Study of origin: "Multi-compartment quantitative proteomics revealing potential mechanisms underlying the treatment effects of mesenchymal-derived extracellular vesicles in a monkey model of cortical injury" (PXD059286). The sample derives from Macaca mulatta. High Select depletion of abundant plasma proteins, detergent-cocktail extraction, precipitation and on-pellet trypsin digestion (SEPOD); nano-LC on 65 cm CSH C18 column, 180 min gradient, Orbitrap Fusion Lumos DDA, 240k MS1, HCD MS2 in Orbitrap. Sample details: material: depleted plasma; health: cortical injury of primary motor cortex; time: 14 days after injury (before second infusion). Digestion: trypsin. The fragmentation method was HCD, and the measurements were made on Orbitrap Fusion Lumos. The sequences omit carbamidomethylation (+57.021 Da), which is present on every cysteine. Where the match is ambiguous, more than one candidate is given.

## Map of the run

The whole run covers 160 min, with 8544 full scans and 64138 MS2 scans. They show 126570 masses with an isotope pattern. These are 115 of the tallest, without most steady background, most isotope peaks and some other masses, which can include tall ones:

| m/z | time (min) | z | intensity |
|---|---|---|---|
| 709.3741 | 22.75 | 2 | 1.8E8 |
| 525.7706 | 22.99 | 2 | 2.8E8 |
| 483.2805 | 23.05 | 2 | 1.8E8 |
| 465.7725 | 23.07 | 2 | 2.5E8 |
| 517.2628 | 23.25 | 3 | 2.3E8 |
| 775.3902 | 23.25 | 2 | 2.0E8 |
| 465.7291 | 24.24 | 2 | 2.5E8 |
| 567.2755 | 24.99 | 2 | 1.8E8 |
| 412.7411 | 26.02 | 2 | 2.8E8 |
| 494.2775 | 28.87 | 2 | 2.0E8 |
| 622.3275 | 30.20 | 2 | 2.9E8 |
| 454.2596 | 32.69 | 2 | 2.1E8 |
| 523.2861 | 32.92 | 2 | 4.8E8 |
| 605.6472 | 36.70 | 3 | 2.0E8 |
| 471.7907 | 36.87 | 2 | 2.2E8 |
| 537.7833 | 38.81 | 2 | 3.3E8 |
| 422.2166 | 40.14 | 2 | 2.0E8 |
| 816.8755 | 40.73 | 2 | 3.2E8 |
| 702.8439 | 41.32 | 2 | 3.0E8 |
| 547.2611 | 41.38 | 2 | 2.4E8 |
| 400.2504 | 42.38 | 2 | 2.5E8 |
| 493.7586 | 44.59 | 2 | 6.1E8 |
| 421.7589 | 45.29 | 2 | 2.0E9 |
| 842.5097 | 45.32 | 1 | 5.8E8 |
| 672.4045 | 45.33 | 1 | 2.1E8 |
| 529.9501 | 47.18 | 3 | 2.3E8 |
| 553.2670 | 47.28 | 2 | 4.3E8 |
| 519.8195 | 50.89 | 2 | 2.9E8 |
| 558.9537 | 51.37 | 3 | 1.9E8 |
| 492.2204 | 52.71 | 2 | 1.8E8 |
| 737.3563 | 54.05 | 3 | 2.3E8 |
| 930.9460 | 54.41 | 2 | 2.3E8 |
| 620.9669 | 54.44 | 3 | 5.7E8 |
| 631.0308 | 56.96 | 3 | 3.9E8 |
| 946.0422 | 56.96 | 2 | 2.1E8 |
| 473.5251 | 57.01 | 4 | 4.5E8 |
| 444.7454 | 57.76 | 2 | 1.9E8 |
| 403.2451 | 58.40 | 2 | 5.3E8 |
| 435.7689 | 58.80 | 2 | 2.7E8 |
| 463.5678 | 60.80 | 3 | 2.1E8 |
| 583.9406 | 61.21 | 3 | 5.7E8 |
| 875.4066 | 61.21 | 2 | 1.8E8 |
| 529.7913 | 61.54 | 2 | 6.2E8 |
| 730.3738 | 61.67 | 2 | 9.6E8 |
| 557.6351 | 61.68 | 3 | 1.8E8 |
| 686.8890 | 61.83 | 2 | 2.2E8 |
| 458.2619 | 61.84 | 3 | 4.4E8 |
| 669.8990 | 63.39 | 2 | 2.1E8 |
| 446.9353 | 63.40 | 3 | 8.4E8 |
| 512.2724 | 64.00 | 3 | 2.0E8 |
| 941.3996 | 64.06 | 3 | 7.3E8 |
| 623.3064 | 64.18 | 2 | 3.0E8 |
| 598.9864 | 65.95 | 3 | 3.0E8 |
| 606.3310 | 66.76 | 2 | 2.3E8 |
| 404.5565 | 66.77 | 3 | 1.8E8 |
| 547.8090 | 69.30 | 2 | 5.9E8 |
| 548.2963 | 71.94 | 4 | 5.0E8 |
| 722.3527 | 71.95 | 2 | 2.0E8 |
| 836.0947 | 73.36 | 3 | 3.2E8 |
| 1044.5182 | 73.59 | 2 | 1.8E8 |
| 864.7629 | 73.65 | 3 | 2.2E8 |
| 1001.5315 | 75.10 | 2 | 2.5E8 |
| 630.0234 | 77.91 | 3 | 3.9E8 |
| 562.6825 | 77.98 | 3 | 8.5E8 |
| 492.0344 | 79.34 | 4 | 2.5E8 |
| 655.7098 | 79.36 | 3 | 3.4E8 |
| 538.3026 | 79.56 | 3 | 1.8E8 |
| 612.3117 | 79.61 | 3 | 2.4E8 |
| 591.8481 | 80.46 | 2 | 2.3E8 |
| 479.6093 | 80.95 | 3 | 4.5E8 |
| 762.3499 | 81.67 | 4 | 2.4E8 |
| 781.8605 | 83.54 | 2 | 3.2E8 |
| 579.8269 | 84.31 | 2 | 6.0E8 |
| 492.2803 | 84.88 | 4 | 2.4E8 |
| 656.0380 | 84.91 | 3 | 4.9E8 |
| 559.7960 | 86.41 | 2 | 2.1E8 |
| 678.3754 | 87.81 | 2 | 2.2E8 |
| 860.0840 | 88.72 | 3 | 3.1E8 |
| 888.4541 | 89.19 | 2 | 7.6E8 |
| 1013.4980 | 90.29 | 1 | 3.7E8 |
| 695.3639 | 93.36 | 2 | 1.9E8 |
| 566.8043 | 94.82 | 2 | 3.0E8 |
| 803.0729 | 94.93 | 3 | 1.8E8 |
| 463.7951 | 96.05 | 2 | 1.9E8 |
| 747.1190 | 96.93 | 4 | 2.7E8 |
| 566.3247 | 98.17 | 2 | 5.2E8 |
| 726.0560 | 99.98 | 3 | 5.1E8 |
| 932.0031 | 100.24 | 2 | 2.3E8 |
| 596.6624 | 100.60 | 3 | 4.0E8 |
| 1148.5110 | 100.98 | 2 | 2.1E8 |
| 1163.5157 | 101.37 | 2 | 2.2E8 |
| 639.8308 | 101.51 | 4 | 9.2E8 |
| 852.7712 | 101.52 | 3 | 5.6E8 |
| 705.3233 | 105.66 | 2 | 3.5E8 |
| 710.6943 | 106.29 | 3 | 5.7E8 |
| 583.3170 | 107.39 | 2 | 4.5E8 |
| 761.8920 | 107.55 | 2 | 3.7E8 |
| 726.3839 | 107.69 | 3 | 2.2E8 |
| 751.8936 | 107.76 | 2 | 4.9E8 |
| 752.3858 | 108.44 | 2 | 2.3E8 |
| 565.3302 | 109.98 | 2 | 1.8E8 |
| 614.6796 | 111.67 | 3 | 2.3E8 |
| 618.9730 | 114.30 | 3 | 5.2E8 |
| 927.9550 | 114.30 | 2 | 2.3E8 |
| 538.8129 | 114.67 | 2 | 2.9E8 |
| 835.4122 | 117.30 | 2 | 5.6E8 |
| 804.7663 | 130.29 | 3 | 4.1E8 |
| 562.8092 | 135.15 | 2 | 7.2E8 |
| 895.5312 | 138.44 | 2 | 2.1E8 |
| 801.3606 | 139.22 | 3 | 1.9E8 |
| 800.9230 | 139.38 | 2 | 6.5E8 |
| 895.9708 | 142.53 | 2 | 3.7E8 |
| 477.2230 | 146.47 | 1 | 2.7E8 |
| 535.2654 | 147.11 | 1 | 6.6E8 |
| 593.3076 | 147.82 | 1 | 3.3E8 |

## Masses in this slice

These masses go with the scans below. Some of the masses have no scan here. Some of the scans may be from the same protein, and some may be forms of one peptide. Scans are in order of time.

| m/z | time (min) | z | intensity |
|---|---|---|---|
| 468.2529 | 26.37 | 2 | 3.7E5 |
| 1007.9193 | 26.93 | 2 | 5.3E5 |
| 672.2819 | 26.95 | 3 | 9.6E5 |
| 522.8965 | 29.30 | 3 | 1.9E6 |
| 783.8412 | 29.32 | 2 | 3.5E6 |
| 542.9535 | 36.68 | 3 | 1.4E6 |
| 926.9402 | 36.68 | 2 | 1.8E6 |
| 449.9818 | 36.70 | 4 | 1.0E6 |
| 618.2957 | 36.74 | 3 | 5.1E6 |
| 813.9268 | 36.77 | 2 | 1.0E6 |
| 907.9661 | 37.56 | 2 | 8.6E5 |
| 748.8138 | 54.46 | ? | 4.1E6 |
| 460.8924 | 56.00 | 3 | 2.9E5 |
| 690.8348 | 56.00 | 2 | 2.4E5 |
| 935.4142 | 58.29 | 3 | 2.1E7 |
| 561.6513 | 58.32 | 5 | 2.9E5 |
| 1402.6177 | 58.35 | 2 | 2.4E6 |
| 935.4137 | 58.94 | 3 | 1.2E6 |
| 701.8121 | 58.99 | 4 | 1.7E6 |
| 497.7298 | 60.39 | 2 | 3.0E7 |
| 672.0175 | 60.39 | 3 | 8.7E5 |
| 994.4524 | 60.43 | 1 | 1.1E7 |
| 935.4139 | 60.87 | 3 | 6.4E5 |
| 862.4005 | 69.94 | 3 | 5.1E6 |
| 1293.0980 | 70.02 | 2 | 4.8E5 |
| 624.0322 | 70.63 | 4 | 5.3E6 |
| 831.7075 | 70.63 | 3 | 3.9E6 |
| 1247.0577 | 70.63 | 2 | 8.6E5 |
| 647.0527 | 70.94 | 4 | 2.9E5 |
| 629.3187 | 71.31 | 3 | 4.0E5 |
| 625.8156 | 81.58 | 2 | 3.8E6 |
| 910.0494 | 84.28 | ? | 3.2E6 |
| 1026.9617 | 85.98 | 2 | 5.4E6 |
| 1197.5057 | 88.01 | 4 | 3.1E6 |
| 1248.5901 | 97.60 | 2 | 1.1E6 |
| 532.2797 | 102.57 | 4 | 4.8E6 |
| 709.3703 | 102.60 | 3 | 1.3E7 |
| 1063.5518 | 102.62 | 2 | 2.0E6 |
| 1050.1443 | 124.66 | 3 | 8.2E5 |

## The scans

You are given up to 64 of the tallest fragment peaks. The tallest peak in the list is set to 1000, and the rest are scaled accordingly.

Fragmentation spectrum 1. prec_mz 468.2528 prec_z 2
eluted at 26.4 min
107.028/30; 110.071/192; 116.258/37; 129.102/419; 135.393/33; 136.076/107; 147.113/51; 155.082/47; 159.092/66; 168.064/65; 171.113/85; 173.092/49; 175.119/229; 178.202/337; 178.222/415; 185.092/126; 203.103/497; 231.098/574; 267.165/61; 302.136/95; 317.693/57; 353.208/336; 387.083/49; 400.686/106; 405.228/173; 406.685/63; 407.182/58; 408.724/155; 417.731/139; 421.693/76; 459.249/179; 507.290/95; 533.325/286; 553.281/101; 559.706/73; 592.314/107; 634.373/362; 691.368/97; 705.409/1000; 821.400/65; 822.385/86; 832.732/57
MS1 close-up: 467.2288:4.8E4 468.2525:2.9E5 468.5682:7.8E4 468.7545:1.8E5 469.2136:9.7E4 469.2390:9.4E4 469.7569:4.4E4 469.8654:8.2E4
Interpreted peaks: 175.119: y1, 405.228: y3, 533.325: y4, 267.165: y4++, 634.373: y5, 317.693: y5++, 705.409: y6, 353.208: y6++, 417.731: y7++, 231.098: b2, 302.136: b3, 408.724: y7-H2O++, 203.103: a2, 459.249: parent-H2O++, 155.082: internal-AT-H2O, 173.092: internal-AT
Best match: TEATKMVR 99%
Protein: Cystatin kininogen-type domain-containing protein (KNG1, G7MK69)

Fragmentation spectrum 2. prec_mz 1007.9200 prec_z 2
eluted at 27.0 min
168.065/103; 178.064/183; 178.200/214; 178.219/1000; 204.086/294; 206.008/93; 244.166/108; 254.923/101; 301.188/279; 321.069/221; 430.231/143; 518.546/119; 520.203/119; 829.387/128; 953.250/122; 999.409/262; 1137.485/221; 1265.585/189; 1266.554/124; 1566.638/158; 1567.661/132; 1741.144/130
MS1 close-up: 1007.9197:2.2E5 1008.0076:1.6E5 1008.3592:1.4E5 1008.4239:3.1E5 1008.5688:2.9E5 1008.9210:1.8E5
Interpreted peaks: 244.166: y2, 301.188: y3, 430.231: y4, 1137.485: y10, 1265.585: y11, 321.069: b2, 520.203: b4, 999.409: parent-NH3++
Best match: CCKADDKEACFAEEGPK 90%
Protein: Albumin (ALB, Q28522)

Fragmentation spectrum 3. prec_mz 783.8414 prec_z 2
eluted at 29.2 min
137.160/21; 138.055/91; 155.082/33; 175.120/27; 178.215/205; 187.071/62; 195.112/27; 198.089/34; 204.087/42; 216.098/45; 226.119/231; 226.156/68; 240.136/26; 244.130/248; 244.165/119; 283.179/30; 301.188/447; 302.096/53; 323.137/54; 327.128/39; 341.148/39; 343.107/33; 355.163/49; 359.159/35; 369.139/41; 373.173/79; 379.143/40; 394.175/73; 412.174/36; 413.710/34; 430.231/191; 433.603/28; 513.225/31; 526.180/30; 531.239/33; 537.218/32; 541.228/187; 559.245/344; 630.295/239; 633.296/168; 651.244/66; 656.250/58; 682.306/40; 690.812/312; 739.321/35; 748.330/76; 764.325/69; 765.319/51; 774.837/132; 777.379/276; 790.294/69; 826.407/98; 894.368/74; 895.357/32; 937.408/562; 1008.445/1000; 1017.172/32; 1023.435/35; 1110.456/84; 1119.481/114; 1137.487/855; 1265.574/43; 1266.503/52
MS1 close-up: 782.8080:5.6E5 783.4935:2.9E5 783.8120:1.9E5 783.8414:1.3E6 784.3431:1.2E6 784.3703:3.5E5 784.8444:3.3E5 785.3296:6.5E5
Against scan 2, this peptide measures about 448.16 Da lighter. The peaks in common include scan 2's y2, y3, y4, y10 and y11.
Interpreted peaks: 244.165: y2, 301.188: y3, 430.231: y4, 777.379: y7, 937.408: y8, 1008.445: y9, 1137.487: y10, 1265.574: y11, 633.296: y11++, 690.812: y12++, 748.330: y13++, 187.071: b2, 302.096: b3, 559.245: b5, 790.294: b7, 1266.503: b11, 226.156: y2-H2O, 1119.481: y10-H2O, 682.306: y12-NH3++, 739.321: y13-H2O++, 541.228: b5-H2O, 531.239: a5, 774.837: parent-H2O++, 155.082: internal-GP, 244.130: internal-DK, 355.163: internal-DKE-H2O, 359.159: internal-DDK, 373.173: internal-DKE, 379.143: internal-ACF
Best match: ADDKEACFAEEGPK 99%
Protein: Albumin (ALB, Q28522)

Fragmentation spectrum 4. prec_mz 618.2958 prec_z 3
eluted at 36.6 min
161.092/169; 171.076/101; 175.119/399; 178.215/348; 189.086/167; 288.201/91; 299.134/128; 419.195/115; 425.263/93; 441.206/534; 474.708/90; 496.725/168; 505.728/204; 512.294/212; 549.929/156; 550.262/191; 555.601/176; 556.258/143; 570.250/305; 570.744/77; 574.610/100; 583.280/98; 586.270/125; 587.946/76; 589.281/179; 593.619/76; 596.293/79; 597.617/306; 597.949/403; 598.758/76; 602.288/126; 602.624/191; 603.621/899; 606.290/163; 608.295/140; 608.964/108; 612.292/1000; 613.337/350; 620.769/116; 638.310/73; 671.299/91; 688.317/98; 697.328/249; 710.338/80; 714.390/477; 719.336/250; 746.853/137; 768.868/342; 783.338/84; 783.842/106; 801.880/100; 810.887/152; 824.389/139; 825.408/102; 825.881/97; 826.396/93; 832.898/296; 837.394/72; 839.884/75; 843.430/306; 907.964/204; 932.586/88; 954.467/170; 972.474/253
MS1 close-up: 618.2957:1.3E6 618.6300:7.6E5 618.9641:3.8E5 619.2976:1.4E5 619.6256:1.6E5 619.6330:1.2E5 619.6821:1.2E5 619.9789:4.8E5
Interpreted peaks: 175.119: y1, 288.201: y2, 425.263: y3, 512.294: y4, 613.337: y5, 714.390: y6, 843.430: y7, 972.474: y8, 719.336: y12++, 768.868: y13++, 832.898: y14++, 555.601: y14+++, 589.281: y15+++, 189.086: b2, 441.206: b8++, 505.728: b9++, 570.250: b10++, 620.769: b11++, 671.299: b12++, 783.338: b14++, 839.884: b15++, 826.396: y7-NH3, 954.467: y8-H2O, 710.338: y12-H2O++, 824.389: y14-NH3++, 171.076: b2-H2O, 299.134: b3-H2O, 496.725: b9-H2O++, 161.092: a2, 612.292: parent-H2O+++, 783.842: b14++ 13C
Best match: STQVGEIKEETTSHLR plus a calcium ion in place of two protons (+37.947 Da), site not determined 90%
Protein: a variant or close relative of Cystatin kininogen-type domain-containing protein (KNG1, G7MK69)

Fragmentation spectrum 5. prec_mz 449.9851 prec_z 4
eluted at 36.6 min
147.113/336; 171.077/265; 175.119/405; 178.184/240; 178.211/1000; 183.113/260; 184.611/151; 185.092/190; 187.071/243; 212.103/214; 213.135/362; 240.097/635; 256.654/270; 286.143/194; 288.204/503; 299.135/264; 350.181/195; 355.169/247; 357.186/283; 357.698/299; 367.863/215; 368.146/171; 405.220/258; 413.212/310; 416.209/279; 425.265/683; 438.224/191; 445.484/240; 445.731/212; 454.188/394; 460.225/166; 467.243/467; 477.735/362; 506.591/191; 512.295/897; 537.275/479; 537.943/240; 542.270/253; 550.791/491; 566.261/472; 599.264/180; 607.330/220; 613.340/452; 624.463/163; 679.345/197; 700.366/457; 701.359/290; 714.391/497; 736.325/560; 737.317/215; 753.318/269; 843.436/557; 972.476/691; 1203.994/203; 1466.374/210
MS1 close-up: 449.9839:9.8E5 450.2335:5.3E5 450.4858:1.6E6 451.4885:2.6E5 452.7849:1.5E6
Interpreted peaks: 175.119: y1, 288.204: y2, 425.265: y3, 213.135: y3++, 512.295: y4, 256.654: y4++, 613.340: y5, 714.391: y6, 357.698: y6++, 843.436: y7, 972.476: y8, 550.791: y9++, 607.330: y10++, 405.220: y10+++, 700.366: y12++, 467.243: y12+++, 171.077: b2, 299.135: b3, 542.270: b10++, 413.212: y7-H2O++, 477.735: y8-H2O++, 566.261: b6-H2O, 679.345: b7-H2O, 445.484: parent-H2O++++, 445.731: parent-NH3++++, 187.071: internal-GE
Best match: S(-h2o)TQVGEIKEETTSHLR 45%; ST(-h2o)QVGEIKEETTSHLR 40%
Protein: a variant or close relative of Cystatin kininogen-type domain-containing protein (KNG1, G7MK69)

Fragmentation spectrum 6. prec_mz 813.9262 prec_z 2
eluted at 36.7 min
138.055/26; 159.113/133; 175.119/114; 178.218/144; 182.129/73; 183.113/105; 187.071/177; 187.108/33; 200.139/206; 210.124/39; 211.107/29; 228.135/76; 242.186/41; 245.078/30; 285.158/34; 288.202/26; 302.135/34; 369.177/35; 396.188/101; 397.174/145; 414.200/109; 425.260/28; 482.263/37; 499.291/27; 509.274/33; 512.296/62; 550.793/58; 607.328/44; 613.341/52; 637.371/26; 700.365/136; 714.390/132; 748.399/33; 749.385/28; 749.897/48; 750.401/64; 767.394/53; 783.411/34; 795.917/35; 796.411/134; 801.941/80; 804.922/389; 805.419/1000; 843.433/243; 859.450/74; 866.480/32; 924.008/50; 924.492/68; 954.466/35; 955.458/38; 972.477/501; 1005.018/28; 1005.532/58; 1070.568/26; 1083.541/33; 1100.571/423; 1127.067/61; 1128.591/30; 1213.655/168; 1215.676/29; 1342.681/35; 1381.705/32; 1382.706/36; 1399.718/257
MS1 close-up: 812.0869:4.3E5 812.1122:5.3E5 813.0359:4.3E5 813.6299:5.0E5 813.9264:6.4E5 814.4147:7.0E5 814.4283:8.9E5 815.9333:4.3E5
Compared with scan 4, this peptide measures about 226.03 Da lighter. The two peak together, so the shorter may have broken off the longer in the ion source. Shared peaks include scan 4's y1, y2, y3, y4, y5, y6, y7 and y8.
Interpreted peaks: 175.119: y1, 288.202: y2, 425.260: y3, 512.296: y4, 613.341: y5, 714.390: y6, 843.433: y7, 972.477: y8, 1100.571: y9, 550.793: y9++, 1213.655: y10, 607.328: y10++, 1342.681: y11, 1399.718: y12, 700.365: y12++, 749.897: y13++, 228.135: b2, 285.158: b3, 414.200: b4, 954.466: y8-H2O, 955.458: y8-NH3, 1083.541: y9-NH3, 1381.705: y12-H2O, 1382.706: y12-NH3, 210.124: b2-H2O, 211.107: b2-NH3, 396.188: b4-H2O, 397.174: b4-NH3, 509.274: b5-H2O, 637.371: b6-H2O, 767.394: b7-NH3, 200.139: a2, 804.922: parent-H2O++, 805.419: parent-NH3++, 187.071: internal-GE, 242.186: internal-IK, 750.401: y13++ 13C
Best match: QVGEIKEETTSHLR 99%
Protein: a variant or close relative of Cystatin kininogen-type domain-containing protein (KNG1, G7MK69)

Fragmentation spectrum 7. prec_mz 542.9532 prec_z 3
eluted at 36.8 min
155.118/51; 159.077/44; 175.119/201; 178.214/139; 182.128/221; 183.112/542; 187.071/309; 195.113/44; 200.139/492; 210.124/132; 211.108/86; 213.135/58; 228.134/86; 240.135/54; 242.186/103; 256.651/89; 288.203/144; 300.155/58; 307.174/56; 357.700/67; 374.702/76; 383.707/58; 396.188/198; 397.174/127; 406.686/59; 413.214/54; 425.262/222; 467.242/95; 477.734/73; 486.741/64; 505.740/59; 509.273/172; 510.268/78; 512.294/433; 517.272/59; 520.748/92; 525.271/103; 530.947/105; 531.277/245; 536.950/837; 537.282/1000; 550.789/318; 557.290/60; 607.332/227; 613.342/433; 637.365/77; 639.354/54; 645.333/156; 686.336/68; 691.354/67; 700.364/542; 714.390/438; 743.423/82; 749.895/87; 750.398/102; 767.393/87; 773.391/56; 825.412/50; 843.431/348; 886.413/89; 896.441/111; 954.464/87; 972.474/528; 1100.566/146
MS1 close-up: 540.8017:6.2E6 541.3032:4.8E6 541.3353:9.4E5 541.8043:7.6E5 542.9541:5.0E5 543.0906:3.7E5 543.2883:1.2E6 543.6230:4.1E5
Same neutral mass as scan 6, at another charge and at about the same time. Recurring here: that scan's y6, y7, y8, y9, y9++, y10++, y12++ and y13++.
Interpreted peaks: 175.119: y1, 288.203: y2, 425.262: y3, 213.135: y3++, 512.294: y4, 256.651: y4++, 613.342: y5, 307.174: y5++, 714.390: y6, 357.700: y6++, 843.431: y7, 972.474: y8, 486.741: y8++, 1100.566: y9, 550.789: y9++, 607.332: y10++, 700.364: y12++, 467.242: y12+++, 749.895: y13++, 228.134: b2, 413.214: y7-H2O++, 954.464: y8-H2O, 477.734: y8-H2O++, 691.354: y12-H2O++, 210.124: b2-H2O, 211.108: b2-NH3, 396.188: b4-H2O, 397.174: b4-NH3, 509.273: b5-H2O, 637.365: b6-H2O, 767.393: b7-NH3, 383.707: b7-H2O++, 896.441: b8-NH3, 200.139: a2, 536.950: parent-H2O+++, 537.282: parent-NH3+++, 159.077: internal-GE-CO, 187.071: internal-GE, 242.186: internal-IK, 300.155: internal-GEI, 750.398: y13++ 13C
Best match: QVGEIKEETTSHLR 99%
Protein: a variant or close relative of Cystatin kininogen-type domain-containing protein (KNG1, G7MK69)

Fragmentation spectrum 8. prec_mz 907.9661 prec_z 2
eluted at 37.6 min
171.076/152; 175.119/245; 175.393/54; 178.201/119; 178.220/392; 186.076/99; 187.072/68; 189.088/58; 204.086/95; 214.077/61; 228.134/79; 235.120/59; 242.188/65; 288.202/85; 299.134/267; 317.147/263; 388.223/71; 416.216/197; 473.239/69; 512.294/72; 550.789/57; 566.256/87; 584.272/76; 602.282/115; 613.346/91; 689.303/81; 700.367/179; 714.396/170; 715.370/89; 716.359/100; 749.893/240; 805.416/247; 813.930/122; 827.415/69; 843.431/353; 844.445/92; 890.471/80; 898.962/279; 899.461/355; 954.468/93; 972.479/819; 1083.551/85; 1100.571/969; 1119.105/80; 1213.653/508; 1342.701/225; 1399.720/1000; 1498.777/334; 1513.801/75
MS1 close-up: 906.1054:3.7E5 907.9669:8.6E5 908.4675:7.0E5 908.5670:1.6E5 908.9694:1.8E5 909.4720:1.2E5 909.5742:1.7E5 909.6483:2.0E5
Relative to scan 4, this peptide measures about 37.95 Da lighter. The peaks in common include that scan's b2, y1, y2, y4, y5, y6, y7 and y8. Moved by the same mass, divided by the ion's charge: scan 4's y12++ to 700.367, y13++ to 749.893, y14++ to 813.930.
Interpreted peaks: 175.119: y1, 288.202: y2, 512.294: y4, 613.346: y5, 714.396: y6, 843.431: y7, 972.479: y8, 1100.571: y9, 550.789: y9++, 1213.653: y10, 1342.701: y11, 1399.720: y12, 700.367: y12++, 1498.777: y13, 749.893: y13++, 813.930: y14++, 189.088: b2, 317.147: b3, 416.216: b4, 473.239: b5, 602.282: b6, 715.370: b7, 954.468: y8-H2O, 805.416: y14-NH3++, 171.076: b2-H2O, 299.134: b3-H2O, 584.272: b6-H2O, 1083.551: b10-H2O, 388.223: a4, 898.962: parent-H2O++, 899.461: parent-NH3++, 187.072: internal-GE, 228.134: internal-QV, 242.188: internal-IK
Best match: STQVGEIKEETTSHLR 99%
Protein: a variant or close relative of Cystatin kininogen-type domain-containing protein (KNG1, G7MK69)

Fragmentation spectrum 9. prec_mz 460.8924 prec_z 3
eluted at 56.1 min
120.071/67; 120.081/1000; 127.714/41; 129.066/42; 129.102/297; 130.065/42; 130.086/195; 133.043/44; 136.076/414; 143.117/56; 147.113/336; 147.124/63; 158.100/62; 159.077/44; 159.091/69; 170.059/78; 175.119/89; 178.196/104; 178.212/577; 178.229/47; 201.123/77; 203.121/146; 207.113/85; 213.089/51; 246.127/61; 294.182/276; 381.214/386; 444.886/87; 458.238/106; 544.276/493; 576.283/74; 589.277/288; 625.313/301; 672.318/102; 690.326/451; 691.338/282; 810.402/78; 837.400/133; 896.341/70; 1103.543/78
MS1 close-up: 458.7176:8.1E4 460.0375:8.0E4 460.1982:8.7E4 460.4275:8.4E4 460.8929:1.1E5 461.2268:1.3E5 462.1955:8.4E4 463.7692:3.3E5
Interpreted peaks: 147.113: y1, 294.182: y2, 381.214: y3, 544.276: y4, 691.338: y5, 625.313: y10++, 589.277: b5, 690.326: b6, 837.400: b7, 129.102: y1-H2O, 130.086: y1-NH3, 672.318: b6-H2O, 203.121: a2, 458.238: internal-VRSD, 120.081: Imm-F, 136.076: Imm-Y
Best match: MVRSDTFYSFK 99%
Protein: Cystatin kininogen-type domain-containing protein (KNG1, G7MK69)

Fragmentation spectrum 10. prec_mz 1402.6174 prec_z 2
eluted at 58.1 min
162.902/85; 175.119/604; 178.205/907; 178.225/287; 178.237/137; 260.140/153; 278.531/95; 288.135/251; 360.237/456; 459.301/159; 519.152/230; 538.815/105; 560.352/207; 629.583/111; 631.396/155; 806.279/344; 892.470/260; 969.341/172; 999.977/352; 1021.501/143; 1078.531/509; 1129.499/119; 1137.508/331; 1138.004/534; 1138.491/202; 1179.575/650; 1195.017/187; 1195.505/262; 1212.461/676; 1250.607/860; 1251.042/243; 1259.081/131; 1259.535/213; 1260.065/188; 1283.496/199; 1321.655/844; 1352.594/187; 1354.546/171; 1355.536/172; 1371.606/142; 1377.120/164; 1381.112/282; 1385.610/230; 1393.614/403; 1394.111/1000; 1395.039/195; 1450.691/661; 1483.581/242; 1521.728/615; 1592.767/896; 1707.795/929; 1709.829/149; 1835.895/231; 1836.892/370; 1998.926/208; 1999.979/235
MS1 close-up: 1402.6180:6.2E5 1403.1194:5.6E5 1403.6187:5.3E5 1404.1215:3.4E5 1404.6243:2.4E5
Interpreted peaks: 175.119: y1, 360.237: y3, 459.301: y4, 560.352: y5, 631.396: y6, 892.470: y8, 1021.501: y9, 1078.531: y10, 1179.575: y11, 1250.607: y12, 1321.655: y13, 1450.691: y14, 1521.728: y15, 1592.767: y16, 1707.795: y17, 1835.895: y18, 1998.926: y19, 999.977: y19++, 1137.508: y21++, 1195.017: y22++, 288.135: b2, 806.279: b6, 969.341: b7, 1212.461: b9, 1283.496: b10, 1354.546: b11, 1483.581: b12, 260.140: a2, 1393.614: parent-H2O++, 1394.111: parent-NH3++, 519.152: internal-QDCD, 1138.004: y21++ 13C, 1836.892: y18 13C
Best match: TWQDCDYKDAAEAATGECTATVGKR 99%
Protein: Cystatin kininogen-type domain-containing protein (KNG1, G7MK69)

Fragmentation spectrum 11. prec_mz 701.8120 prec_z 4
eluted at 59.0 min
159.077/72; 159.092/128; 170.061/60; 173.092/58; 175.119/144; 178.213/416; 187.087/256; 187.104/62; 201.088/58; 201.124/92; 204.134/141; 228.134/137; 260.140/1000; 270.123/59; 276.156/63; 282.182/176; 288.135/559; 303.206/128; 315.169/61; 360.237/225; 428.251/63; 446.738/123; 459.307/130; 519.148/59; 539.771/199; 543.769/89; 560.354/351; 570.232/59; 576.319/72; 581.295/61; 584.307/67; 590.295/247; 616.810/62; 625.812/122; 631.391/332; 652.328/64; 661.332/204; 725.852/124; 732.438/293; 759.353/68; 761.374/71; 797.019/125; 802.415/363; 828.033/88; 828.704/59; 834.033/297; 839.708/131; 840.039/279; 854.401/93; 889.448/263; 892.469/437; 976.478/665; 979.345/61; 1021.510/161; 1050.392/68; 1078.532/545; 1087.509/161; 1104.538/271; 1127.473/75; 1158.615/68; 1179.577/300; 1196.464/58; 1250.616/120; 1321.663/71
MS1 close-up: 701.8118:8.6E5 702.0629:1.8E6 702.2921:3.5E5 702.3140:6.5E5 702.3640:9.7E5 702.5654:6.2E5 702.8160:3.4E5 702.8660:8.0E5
Same neutral mass as scan 10, at another charge. Recurring here: that scan's y5, y6, y8, y9, y10, y11, y12 and y13.
Interpreted peaks: 175.119: y1, 360.237: y3, 459.307: y4, 560.354: y5, 631.391: y6, 732.438: y7, 892.469: y8, 446.738: y8++, 1021.510: y9, 1078.532: y10, 539.771: y10++, 1179.577: y11, 590.295: y11++, 1250.616: y12, 625.812: y12++, 1321.663: y13, 661.332: y13++, 725.852: y14++, 761.374: y15++, 854.401: y17++, 797.019: y22+++, 839.708: y23+++, 288.135: b2, 581.295: y11-H2O++, 616.810: y12-H2O++, 652.328: y13-H2O++, 270.123: b2-H2O, 260.140: a2, 159.077: internal-TG, 173.092: internal-AT, 201.088: internal-AE, 201.124: internal-TV, 315.169: internal-KDA, 519.148: internal-QDCD, 159.092: Imm-W, 840.039: y23+++ 13C
Best match: TWQDCDYKDAAEAATGECTATVGKR 99%
Protein: Cystatin kininogen-type domain-containing protein (KNG1, G7MK69)

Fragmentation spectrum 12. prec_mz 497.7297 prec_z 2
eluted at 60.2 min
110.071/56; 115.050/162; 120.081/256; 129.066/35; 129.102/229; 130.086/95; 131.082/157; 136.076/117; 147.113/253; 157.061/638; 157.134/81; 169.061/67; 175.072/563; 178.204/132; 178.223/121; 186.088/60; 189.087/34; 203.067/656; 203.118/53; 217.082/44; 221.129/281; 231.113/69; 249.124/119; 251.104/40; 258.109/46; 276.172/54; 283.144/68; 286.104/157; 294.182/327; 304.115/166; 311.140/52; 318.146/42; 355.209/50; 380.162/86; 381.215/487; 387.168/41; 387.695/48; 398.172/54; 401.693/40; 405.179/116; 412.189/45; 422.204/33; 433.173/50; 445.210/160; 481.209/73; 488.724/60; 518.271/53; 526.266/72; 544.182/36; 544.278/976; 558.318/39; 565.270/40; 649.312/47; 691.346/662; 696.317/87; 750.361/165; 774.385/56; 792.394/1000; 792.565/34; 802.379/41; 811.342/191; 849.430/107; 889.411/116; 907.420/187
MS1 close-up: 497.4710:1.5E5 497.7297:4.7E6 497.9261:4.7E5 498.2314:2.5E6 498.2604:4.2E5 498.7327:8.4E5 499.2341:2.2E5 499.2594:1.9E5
Relative to scan 9, this peptide measures about 386.21 Da lighter. The peaks in common include scan 9's y1, y2, y3, y4 and y5. Moved by the same mass: that scan's b5 to 203.067 (b2 here), b6 to 304.115 (b3 here).
Interpreted peaks: 147.113: y1, 294.182: y2, 381.215: y3, 544.278: y4, 691.346: y5, 792.394: y6, 907.420: y7, 203.067: b2, 304.115: b3, 129.102: y1-H2O, 130.086: y1-NH3, 276.172: y2-H2O, 526.266: y4-H2O, 774.385: y6-H2O, 387.695: y6-H2O++, 889.411: y7-H2O, 445.210: y7-H2O++, 286.104: b3-H2O, 433.173: b4-H2O, 175.072: a2, 488.724: parent-H2O++, 189.087: internal-DT-CO, 217.082: internal-DT, 221.129: internal-TF-CO, 231.113: internal-TF-H2O, 249.124: internal-TF, 251.104: internal-YS, 283.144: internal-FY-CO, 311.140: internal-FY, 380.162: internal-FYS-H2O, 398.172: internal-FYS, 412.189: internal-TFY, 120.081: Imm-F, 136.076: Imm-Y
Best match: SDTFYSFK 99%
Protein: Cystatin kininogen-type domain-containing protein (KNG1, G7MK69)
Further peaks fit a co-eluting peptide: GQGTLSVVTMYHAK [z=3] - 186.088: b2, 355.209: y3, 518.271: y4, 649.312: y5, 750.361: y6, 849.430: y7

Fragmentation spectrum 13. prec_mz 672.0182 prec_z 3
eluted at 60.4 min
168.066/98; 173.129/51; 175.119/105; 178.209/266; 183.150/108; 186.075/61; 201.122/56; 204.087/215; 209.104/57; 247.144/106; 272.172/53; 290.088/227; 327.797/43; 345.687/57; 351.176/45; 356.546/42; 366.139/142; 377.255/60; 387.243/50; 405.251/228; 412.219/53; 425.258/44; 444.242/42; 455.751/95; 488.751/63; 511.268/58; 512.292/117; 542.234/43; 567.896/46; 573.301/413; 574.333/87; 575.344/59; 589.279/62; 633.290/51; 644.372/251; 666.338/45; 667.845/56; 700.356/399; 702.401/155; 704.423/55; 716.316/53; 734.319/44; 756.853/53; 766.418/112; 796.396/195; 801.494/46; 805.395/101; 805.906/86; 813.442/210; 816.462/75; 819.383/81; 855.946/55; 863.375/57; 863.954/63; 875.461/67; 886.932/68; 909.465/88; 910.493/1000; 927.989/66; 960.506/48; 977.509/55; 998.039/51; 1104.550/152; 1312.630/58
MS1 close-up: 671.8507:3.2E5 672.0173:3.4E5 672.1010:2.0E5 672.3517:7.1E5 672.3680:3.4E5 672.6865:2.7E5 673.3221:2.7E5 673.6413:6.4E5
Interpreted peaks: 175.119: y1, 425.258: y3, 512.292: y4, 700.356: y6, 813.442: y7, 910.493: y8, 455.751: y8++, 1312.630: y11, 805.395: y14++, 886.932: y15++, 405.251: b3, 816.462: b7, 488.751: b8++, 1104.550: b9, 511.268: y9-NH3++, 796.396: y14-H2O++, 387.243: b3-H2O, 377.255: a3, 666.338: parent-NH3+++, 173.129: internal-TV-CO, 201.122: internal-TV, 412.219: internal-PTVN
Best match: KIYPTVNCQPLGMSHLR 99%
Protein: a variant or close relative of Cystatin kininogen-type domain-containing protein (KNG1, G7MK69)

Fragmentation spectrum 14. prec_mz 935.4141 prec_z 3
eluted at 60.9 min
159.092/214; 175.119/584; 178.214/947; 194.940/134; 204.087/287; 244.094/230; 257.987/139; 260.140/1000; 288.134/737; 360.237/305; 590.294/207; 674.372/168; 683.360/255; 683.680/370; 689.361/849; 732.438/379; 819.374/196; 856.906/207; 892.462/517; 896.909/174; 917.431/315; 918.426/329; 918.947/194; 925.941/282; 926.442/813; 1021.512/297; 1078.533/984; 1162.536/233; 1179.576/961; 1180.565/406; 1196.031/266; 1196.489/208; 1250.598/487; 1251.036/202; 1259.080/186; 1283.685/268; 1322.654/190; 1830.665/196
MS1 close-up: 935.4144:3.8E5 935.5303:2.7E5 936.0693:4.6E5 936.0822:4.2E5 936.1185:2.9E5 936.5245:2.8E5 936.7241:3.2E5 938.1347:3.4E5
The same neutral mass as scan 10, at another charge, but 3 min later. The peaks in common include scan 10's b2, y1, y3, y8, y9, y10 and y11.
Interpreted peaks: 175.119: y1, 360.237: y3, 732.438: y7, 892.462: y8, 1021.512: y9, 1078.533: y10, 1179.576: y11, 590.294: y11++, 288.134: b2, 260.140: a2, 244.094: internal-QD, 159.092: Imm-W
Best match: TWQDCDYKDAAEAATGECTATVGKR 90%
Protein: Cystatin kininogen-type domain-containing protein (KNG1, G7MK69)

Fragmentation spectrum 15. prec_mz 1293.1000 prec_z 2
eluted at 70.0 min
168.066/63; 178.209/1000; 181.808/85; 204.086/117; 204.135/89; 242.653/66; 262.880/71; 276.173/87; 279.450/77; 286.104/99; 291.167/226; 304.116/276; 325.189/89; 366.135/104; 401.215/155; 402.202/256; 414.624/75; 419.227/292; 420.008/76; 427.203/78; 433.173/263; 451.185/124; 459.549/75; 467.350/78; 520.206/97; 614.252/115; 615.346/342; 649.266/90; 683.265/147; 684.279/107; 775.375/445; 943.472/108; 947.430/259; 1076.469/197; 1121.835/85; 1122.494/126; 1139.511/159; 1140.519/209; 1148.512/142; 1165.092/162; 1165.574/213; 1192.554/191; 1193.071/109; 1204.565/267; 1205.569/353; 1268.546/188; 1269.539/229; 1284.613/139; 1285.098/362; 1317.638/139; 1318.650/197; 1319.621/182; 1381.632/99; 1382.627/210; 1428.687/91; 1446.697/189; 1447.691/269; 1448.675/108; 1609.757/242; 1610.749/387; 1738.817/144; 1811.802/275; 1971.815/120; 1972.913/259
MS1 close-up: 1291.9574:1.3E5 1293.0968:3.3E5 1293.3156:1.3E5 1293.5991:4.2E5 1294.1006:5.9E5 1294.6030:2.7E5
Interpreted peaks: 204.135: y2, 291.167: y3, 419.227: y4, 615.346: y6, 775.375: y7, 947.430: y9, 1076.469: y10, 1204.565: y11, 1317.638: y12, 1446.697: y13, 1609.757: y14, 304.116: b3, 451.185: b4, 614.252: b5, 1139.511: b9, 1268.546: b10, 1381.632: b11, 401.215: y4-H2O, 402.202: y4-NH3, 1428.687: y13-H2O, 286.104: b3-H2O, 433.173: b4-H2O, 683.265: b6-H2O, 1122.494: b9-NH3, 276.173: internal-FK, 325.189: internal-PVQ, 1140.519: b9 13C, 1205.569: y11 13C, 1269.539: b10 13C, 1318.650: y12 13C, 1447.691: y13 13C, 1610.749: y14 13C
Best match: SDTFYSFKYEIKEGDCPVQSGK 99%
Protein: Cystatin kininogen-type domain-containing protein (KNG1, G7MK69)

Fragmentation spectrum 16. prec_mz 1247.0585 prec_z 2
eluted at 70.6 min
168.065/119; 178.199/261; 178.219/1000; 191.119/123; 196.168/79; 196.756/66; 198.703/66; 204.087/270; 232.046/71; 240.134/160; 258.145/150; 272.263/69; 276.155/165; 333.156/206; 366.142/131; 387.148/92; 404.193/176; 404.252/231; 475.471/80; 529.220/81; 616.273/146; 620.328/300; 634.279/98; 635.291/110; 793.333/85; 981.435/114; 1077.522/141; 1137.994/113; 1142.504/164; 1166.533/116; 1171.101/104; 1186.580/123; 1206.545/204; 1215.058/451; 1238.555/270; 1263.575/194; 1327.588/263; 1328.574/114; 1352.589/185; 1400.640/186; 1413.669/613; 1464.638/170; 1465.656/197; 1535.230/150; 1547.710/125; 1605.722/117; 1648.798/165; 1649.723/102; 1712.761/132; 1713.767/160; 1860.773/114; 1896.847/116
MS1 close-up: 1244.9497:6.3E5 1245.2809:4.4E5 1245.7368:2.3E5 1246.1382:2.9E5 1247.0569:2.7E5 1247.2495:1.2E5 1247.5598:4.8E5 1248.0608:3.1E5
Interpreted peaks: 276.155: y2, 404.252: y3, 620.328: y5, 1327.588: y11, 1464.638: y12, 1712.761: y14, 1137.994: y19++, 333.156: b3, 404.193: b4, 634.279: b6, 1166.533: b10, 1352.589: b12, 258.145: y2-H2O, 1077.522: y9-CH4SO, 1400.640: y12-CH4SO, 1547.710: y13-CH4SO, 616.273: b6-H2O, 191.119: a2, 1215.058: parent-CH4SO++, 1238.555: parent-NH3++, 1713.767: y14 13C
Best match: AFNAETFTFHADM(ox)CTLSEKEK 99%
Protein: Albumin (ALB, Q28522)

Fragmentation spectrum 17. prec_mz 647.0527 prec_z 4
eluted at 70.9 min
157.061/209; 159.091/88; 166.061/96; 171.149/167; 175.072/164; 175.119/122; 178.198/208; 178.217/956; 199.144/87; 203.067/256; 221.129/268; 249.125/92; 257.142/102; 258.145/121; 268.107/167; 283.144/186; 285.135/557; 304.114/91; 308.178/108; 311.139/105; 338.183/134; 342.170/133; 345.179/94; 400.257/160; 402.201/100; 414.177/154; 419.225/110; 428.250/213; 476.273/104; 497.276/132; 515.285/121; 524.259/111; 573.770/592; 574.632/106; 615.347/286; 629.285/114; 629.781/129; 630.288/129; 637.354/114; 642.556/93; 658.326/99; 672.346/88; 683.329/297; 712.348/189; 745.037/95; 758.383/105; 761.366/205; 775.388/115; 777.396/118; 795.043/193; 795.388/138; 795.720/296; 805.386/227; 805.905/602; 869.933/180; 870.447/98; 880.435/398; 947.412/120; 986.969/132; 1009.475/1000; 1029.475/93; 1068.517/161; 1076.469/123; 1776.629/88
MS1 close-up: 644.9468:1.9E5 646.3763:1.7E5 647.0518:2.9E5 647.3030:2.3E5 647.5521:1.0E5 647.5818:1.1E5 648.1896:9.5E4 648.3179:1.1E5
Same neutral mass as scan 15, in a different charge state. Recurring here: scan 15's b3, y4, y6, y7, y9 and y10.
Interpreted peaks: 419.225: y4, 615.347: y6, 308.178: y6++, 775.388: y7, 947.412: y9, 1076.469: y10, 805.386: y14++, 712.348: y18+++, 761.366: y19+++, 795.043: y20+++, 203.067: b2, 304.114: b3, 402.201: y4-NH3, 175.072: a2, 642.556: parent-H2O++++
Best match: SDTFYSFKYEIKEGDCPVQSGK 90%
Protein: Cystatin kininogen-type domain-containing protein (KNG1, G7MK69)

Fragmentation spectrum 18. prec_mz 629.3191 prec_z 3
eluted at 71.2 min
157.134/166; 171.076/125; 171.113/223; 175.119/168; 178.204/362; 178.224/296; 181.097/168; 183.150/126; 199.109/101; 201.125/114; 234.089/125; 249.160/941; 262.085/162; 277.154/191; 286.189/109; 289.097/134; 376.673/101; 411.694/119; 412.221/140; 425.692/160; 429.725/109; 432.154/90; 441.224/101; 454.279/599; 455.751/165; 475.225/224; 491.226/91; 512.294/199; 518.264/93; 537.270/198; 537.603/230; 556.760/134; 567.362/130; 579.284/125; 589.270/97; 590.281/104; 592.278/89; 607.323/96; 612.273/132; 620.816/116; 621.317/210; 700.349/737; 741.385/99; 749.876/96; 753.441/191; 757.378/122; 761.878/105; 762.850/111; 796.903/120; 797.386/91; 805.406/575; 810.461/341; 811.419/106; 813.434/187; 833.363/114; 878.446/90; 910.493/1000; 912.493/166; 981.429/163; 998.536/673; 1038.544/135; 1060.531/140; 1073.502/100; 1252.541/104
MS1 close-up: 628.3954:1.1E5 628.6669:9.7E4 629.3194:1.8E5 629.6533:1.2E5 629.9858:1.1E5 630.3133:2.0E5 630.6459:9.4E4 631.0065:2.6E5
Against scan 13, this peptide measures about 128.10 Da lighter. The peaks in common include that scan's y1, y4, y6, y7, y8, y8++ and y14++. Shifted by that mass: scan 13's b3 to 277.154 (b2 here).
Interpreted peaks: 175.119: y1, 512.294: y4, 700.349: y6, 813.434: y7, 910.493: y8, 455.751: y8++, 1038.544: y9, 805.406: y14++, 537.270: y14+++, 277.154: b2, 1073.502: b9, 796.903: y14-NH3++, 249.160: a2, 412.221: internal-PTVN, 537.603: y14+++ 13C
Best match: IYPTVNCQPLGMSHLR 90%
Protein: a variant or close relative of Cystatin kininogen-type domain-containing protein (KNG1, G7MK69)

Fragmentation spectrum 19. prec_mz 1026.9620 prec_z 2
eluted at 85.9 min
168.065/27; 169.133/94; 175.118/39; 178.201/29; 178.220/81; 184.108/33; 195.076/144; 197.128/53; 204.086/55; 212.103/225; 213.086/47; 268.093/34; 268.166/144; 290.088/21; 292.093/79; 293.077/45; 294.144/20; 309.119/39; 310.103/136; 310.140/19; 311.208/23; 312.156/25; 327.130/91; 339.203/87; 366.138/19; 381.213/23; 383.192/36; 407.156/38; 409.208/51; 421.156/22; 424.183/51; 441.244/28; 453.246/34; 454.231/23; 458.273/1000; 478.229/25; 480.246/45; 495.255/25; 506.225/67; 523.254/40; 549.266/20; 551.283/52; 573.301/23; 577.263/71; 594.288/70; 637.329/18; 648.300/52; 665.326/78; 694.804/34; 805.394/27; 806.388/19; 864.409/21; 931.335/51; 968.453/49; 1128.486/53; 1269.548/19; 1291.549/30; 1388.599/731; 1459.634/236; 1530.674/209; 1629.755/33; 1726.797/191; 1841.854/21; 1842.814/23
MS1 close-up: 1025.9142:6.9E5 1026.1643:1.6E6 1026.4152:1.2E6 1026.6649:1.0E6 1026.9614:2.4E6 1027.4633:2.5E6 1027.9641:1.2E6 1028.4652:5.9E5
Interpreted peaks: no assignments
Best match: unassigned

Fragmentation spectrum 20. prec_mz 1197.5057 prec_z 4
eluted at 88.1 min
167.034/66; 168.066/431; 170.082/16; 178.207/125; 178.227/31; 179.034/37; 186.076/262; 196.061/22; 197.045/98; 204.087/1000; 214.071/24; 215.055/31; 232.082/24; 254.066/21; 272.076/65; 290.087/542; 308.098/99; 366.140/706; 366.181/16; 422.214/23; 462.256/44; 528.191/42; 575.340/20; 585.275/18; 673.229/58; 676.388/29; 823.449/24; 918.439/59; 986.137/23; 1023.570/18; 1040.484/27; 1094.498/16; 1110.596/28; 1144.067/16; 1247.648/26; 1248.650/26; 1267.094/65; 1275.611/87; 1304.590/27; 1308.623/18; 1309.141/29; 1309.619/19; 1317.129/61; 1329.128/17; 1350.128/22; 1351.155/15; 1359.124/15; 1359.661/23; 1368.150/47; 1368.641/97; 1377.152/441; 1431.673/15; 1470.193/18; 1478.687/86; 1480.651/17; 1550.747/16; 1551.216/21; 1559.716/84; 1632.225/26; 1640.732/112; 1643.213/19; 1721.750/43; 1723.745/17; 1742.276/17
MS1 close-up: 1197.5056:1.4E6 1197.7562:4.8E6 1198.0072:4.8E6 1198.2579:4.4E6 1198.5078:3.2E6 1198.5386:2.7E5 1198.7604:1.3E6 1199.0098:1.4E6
Interpreted peaks: 462.256: y4, 575.340: y5, 676.388: y6, 823.449: y7, 1023.570: y9, 1110.596: y10, 1247.648: y11, 422.214: b4, 585.275: b5, 168.066: HexNAc-2H2O oxonium, 186.076: HexNAc-H2O oxonium, 204.087: HexNAc oxonium, 290.087: NeuGc-H2O oxonium, 308.098: NeuGc oxonium, 366.140: HexHexNAc oxonium, 528.191: Hex2HexNAc oxonium, 918.439: Y1+++, 986.137: Y2+++, 1275.611: Y0++, 1377.152: Y1++, 1478.687: Y2++, 1559.716: Y3++, 1640.732: Y4++, 1721.750: Y5++, 1248.650: y11 13C
Best match: HGVQYFNN(HexNAc4Hex5NeuGc2)NTQHSSLFTLSEVK 90%
Protein: a variant or close relative of Cystatin kininogen-type domain-containing protein (KNG1, G7MK69)

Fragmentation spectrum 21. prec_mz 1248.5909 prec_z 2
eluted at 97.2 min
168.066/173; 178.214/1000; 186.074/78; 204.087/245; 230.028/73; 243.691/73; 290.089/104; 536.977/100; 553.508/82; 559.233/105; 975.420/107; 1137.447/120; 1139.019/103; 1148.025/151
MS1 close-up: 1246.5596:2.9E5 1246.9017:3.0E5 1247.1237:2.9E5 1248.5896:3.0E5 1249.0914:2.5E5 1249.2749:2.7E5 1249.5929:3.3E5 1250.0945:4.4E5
Interpreted peaks: 559.233: b5, 1137.447: b10, 1139.019: b22-NH3++
Best match: ADDKEACFAEEGPKFVAASQAALA 60%
Protein: Albumin (ALB, Q28522), if the peptide is right

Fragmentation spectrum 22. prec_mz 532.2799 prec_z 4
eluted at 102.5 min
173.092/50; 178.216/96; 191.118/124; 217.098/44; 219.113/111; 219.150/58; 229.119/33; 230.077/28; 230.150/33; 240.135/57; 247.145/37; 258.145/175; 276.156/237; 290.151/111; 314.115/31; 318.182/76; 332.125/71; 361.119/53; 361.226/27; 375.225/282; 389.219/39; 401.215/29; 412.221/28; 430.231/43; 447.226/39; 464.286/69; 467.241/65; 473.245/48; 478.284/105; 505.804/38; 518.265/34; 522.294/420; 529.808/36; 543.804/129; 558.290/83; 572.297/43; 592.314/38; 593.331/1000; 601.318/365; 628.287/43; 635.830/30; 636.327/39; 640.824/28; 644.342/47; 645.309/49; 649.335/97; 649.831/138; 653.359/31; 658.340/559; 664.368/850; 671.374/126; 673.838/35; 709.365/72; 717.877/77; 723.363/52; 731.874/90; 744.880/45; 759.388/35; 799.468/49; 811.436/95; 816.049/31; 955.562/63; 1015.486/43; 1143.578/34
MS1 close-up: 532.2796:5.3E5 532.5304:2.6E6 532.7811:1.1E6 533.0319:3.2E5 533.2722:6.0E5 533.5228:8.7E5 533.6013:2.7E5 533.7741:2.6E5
Interpreted peaks: 276.156: y2, 375.225: y3, 522.294: y4, 593.331: y5, 664.368: y6, 811.436: y7, 173.092: b2, 430.231: b4, 558.290: b5, 671.374: b6, 799.468: b7, 955.562: b9, 478.284: b9++, 543.804: b10++, 601.318: b11++, 401.215: b11+++, 658.340: b12++, 731.874: b13++, 258.145: y2-H2O, 412.221: b4-H2O, 653.359: b6-H2O, 592.314: b11-H2O++, 649.335: b12-H2O++, 649.831: b12-NH3++, 723.363: b13-NH3++, 191.118: internal-FA-CO, 219.113: internal-FA, 219.150: internal-FV-CO, 229.119: internal-VE, 230.077: internal-DN, 230.150: internal-TK, 247.145: internal-FV, 290.151: internal-FAA, 318.182: internal-AFV, 361.119: internal-MDN, 389.219: internal-AAFV, 447.226: internal-AFVE
Best match: ATKEQLKGVMDNFAAFVEK 99%
Protein: Albumin (ALB, Q28522)

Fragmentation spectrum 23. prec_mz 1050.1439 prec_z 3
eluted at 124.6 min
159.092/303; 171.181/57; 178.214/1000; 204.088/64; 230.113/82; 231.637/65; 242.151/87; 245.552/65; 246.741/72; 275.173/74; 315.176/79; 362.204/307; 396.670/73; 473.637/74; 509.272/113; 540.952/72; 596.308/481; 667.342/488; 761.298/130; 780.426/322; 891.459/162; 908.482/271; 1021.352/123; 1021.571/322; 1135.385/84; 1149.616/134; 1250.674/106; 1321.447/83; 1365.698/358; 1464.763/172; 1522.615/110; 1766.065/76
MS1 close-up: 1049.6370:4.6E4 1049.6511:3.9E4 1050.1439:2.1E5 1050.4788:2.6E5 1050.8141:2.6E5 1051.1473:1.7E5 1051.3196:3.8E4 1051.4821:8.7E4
Interpreted peaks: 275.173: y2, 362.204: y3, 509.272: y4, 596.308: y5, 667.342: y6, 780.426: y7, 908.482: y8, 1021.571: y9, 1149.616: y10, 1250.674: y11, 1365.698: y12, 1464.763: y13, 891.459: y8-NH3, 230.113: internal-TQ, 242.151: internal-QL, 159.092: Imm-W
Best match: SLWNGDTGECTDNAYVDTQLQIASFSQK 90%
Protein: Cystatin kininogen-type domain-containing protein (KNG1, G7MK69)

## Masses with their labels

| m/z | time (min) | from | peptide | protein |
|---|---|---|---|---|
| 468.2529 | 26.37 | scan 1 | TEATKMVR | KNG1 |
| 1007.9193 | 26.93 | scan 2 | CCKADDKEACFAEEGPK | ALB |
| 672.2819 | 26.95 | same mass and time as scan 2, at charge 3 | CCKADDKEACFAEEGPK | ALB |
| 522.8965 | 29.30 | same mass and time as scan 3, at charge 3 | ADDKEACFAEEGPK | ALB |
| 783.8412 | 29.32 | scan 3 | ADDKEACFAEEGPK | ALB |
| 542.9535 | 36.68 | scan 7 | QVGEIKEETTSHLR | a variant or close relative of KNG1 |
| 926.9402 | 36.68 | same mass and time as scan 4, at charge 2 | STQVGEIKEETTSHLR, carrying a calcium ion in place of two protons (+37.947 Da) at an undetermined site | a variant or close relative of KNG1 |
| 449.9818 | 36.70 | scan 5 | S(-h2o)TQVGEIKEETTSHLR (site uncertain) | a variant or close relative of KNG1 |
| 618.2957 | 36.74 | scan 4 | STQVGEIKEETTSHLR, carrying a calcium ion in place of two protons (+37.947 Da) at an undetermined site | a variant or close relative of KNG1 |
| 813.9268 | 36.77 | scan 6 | QVGEIKEETTSHLR | a variant or close relative of KNG1 |
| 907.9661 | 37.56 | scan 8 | STQVGEIKEETTSHLR | a variant or close relative of KNG1 |
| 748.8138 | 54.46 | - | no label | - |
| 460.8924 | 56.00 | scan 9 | MVRSDTFYSFK | KNG1 |
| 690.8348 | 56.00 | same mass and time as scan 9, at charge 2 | MVRSDTFYSFK | KNG1 |
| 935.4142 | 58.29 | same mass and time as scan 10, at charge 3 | TWQDCDYKDAAEAATGECTATVGKR | KNG1 |
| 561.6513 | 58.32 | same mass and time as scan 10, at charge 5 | TWQDCDYKDAAEAATGECTATVGKR | KNG1 |
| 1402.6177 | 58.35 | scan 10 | TWQDCDYKDAAEAATGECTATVGKR | KNG1 |
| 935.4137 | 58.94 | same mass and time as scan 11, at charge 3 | TWQDCDYKDAAEAATGECTATVGKR | KNG1 |
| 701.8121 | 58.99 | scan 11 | TWQDCDYKDAAEAATGECTATVGKR | KNG1 |
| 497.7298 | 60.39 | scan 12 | SDTFYSFK | KNG1 |
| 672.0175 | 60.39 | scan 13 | KIYPTVNCQPLGMSHLR | a variant or close relative of KNG1 |
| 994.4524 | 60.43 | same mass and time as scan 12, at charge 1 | SDTFYSFK | KNG1 |
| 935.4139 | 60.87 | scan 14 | TWQDCDYKDAAEAATGECTATVGKR | KNG1 |
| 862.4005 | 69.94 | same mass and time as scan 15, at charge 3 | SDTFYSFKYEIKEGDCPVQSGK | KNG1 |
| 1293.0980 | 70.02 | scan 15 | SDTFYSFKYEIKEGDCPVQSGK | KNG1 |
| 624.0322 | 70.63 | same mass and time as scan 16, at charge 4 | AFNAETFTFHADM(ox)CTLSEKEK | ALB |
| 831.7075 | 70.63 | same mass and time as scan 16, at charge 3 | AFNAETFTFHADM(ox)CTLSEKEK | ALB |
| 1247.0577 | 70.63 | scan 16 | AFNAETFTFHADM(ox)CTLSEKEK | ALB |
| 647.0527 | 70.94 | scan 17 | SDTFYSFKYEIKEGDCPVQSGK | KNG1 |
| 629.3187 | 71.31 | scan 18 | IYPTVNCQPLGMSHLR | a variant or close relative of KNG1 |
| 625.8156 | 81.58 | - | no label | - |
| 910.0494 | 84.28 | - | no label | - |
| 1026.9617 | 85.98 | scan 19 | no label | - |
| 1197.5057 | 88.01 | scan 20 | HGVQYFNN(HexNAc4Hex5NeuGc2)NTQHSSLFTLSEVK | a variant or close relative of KNG1 |
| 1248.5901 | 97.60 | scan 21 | ADDKEACFAEEGPKFVAASQAALA (uncertain) | ALB, if the peptide is right |
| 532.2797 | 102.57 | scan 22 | ATKEQLKGVMDNFAAFVEK | ALB |
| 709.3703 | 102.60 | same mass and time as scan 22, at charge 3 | ATKEQLKGVMDNFAAFVEK | ALB |
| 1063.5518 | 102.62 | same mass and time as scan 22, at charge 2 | ATKEQLKGVMDNFAAFVEK | ALB |
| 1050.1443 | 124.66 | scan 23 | SLWNGDTGECTDNAYVDTQLQIASFSQK | KNG1 |

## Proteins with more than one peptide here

- Scans 1, 4, 5, 6, 7, 8, 9, 10, 11, 12, 13, 14, 15, 17, 18, 20 and 23: 11 peptides of Cystatin kininogen-type domain-containing protein (KNG1, G7MK69) or of its close relatives.
- Scans 2, 3, 16 and 22: 4 peptides of Albumin (ALB, Q28522). These scans cover residues 517-537 and 555-590 of its 600 residues. Scan 21 may belong here too.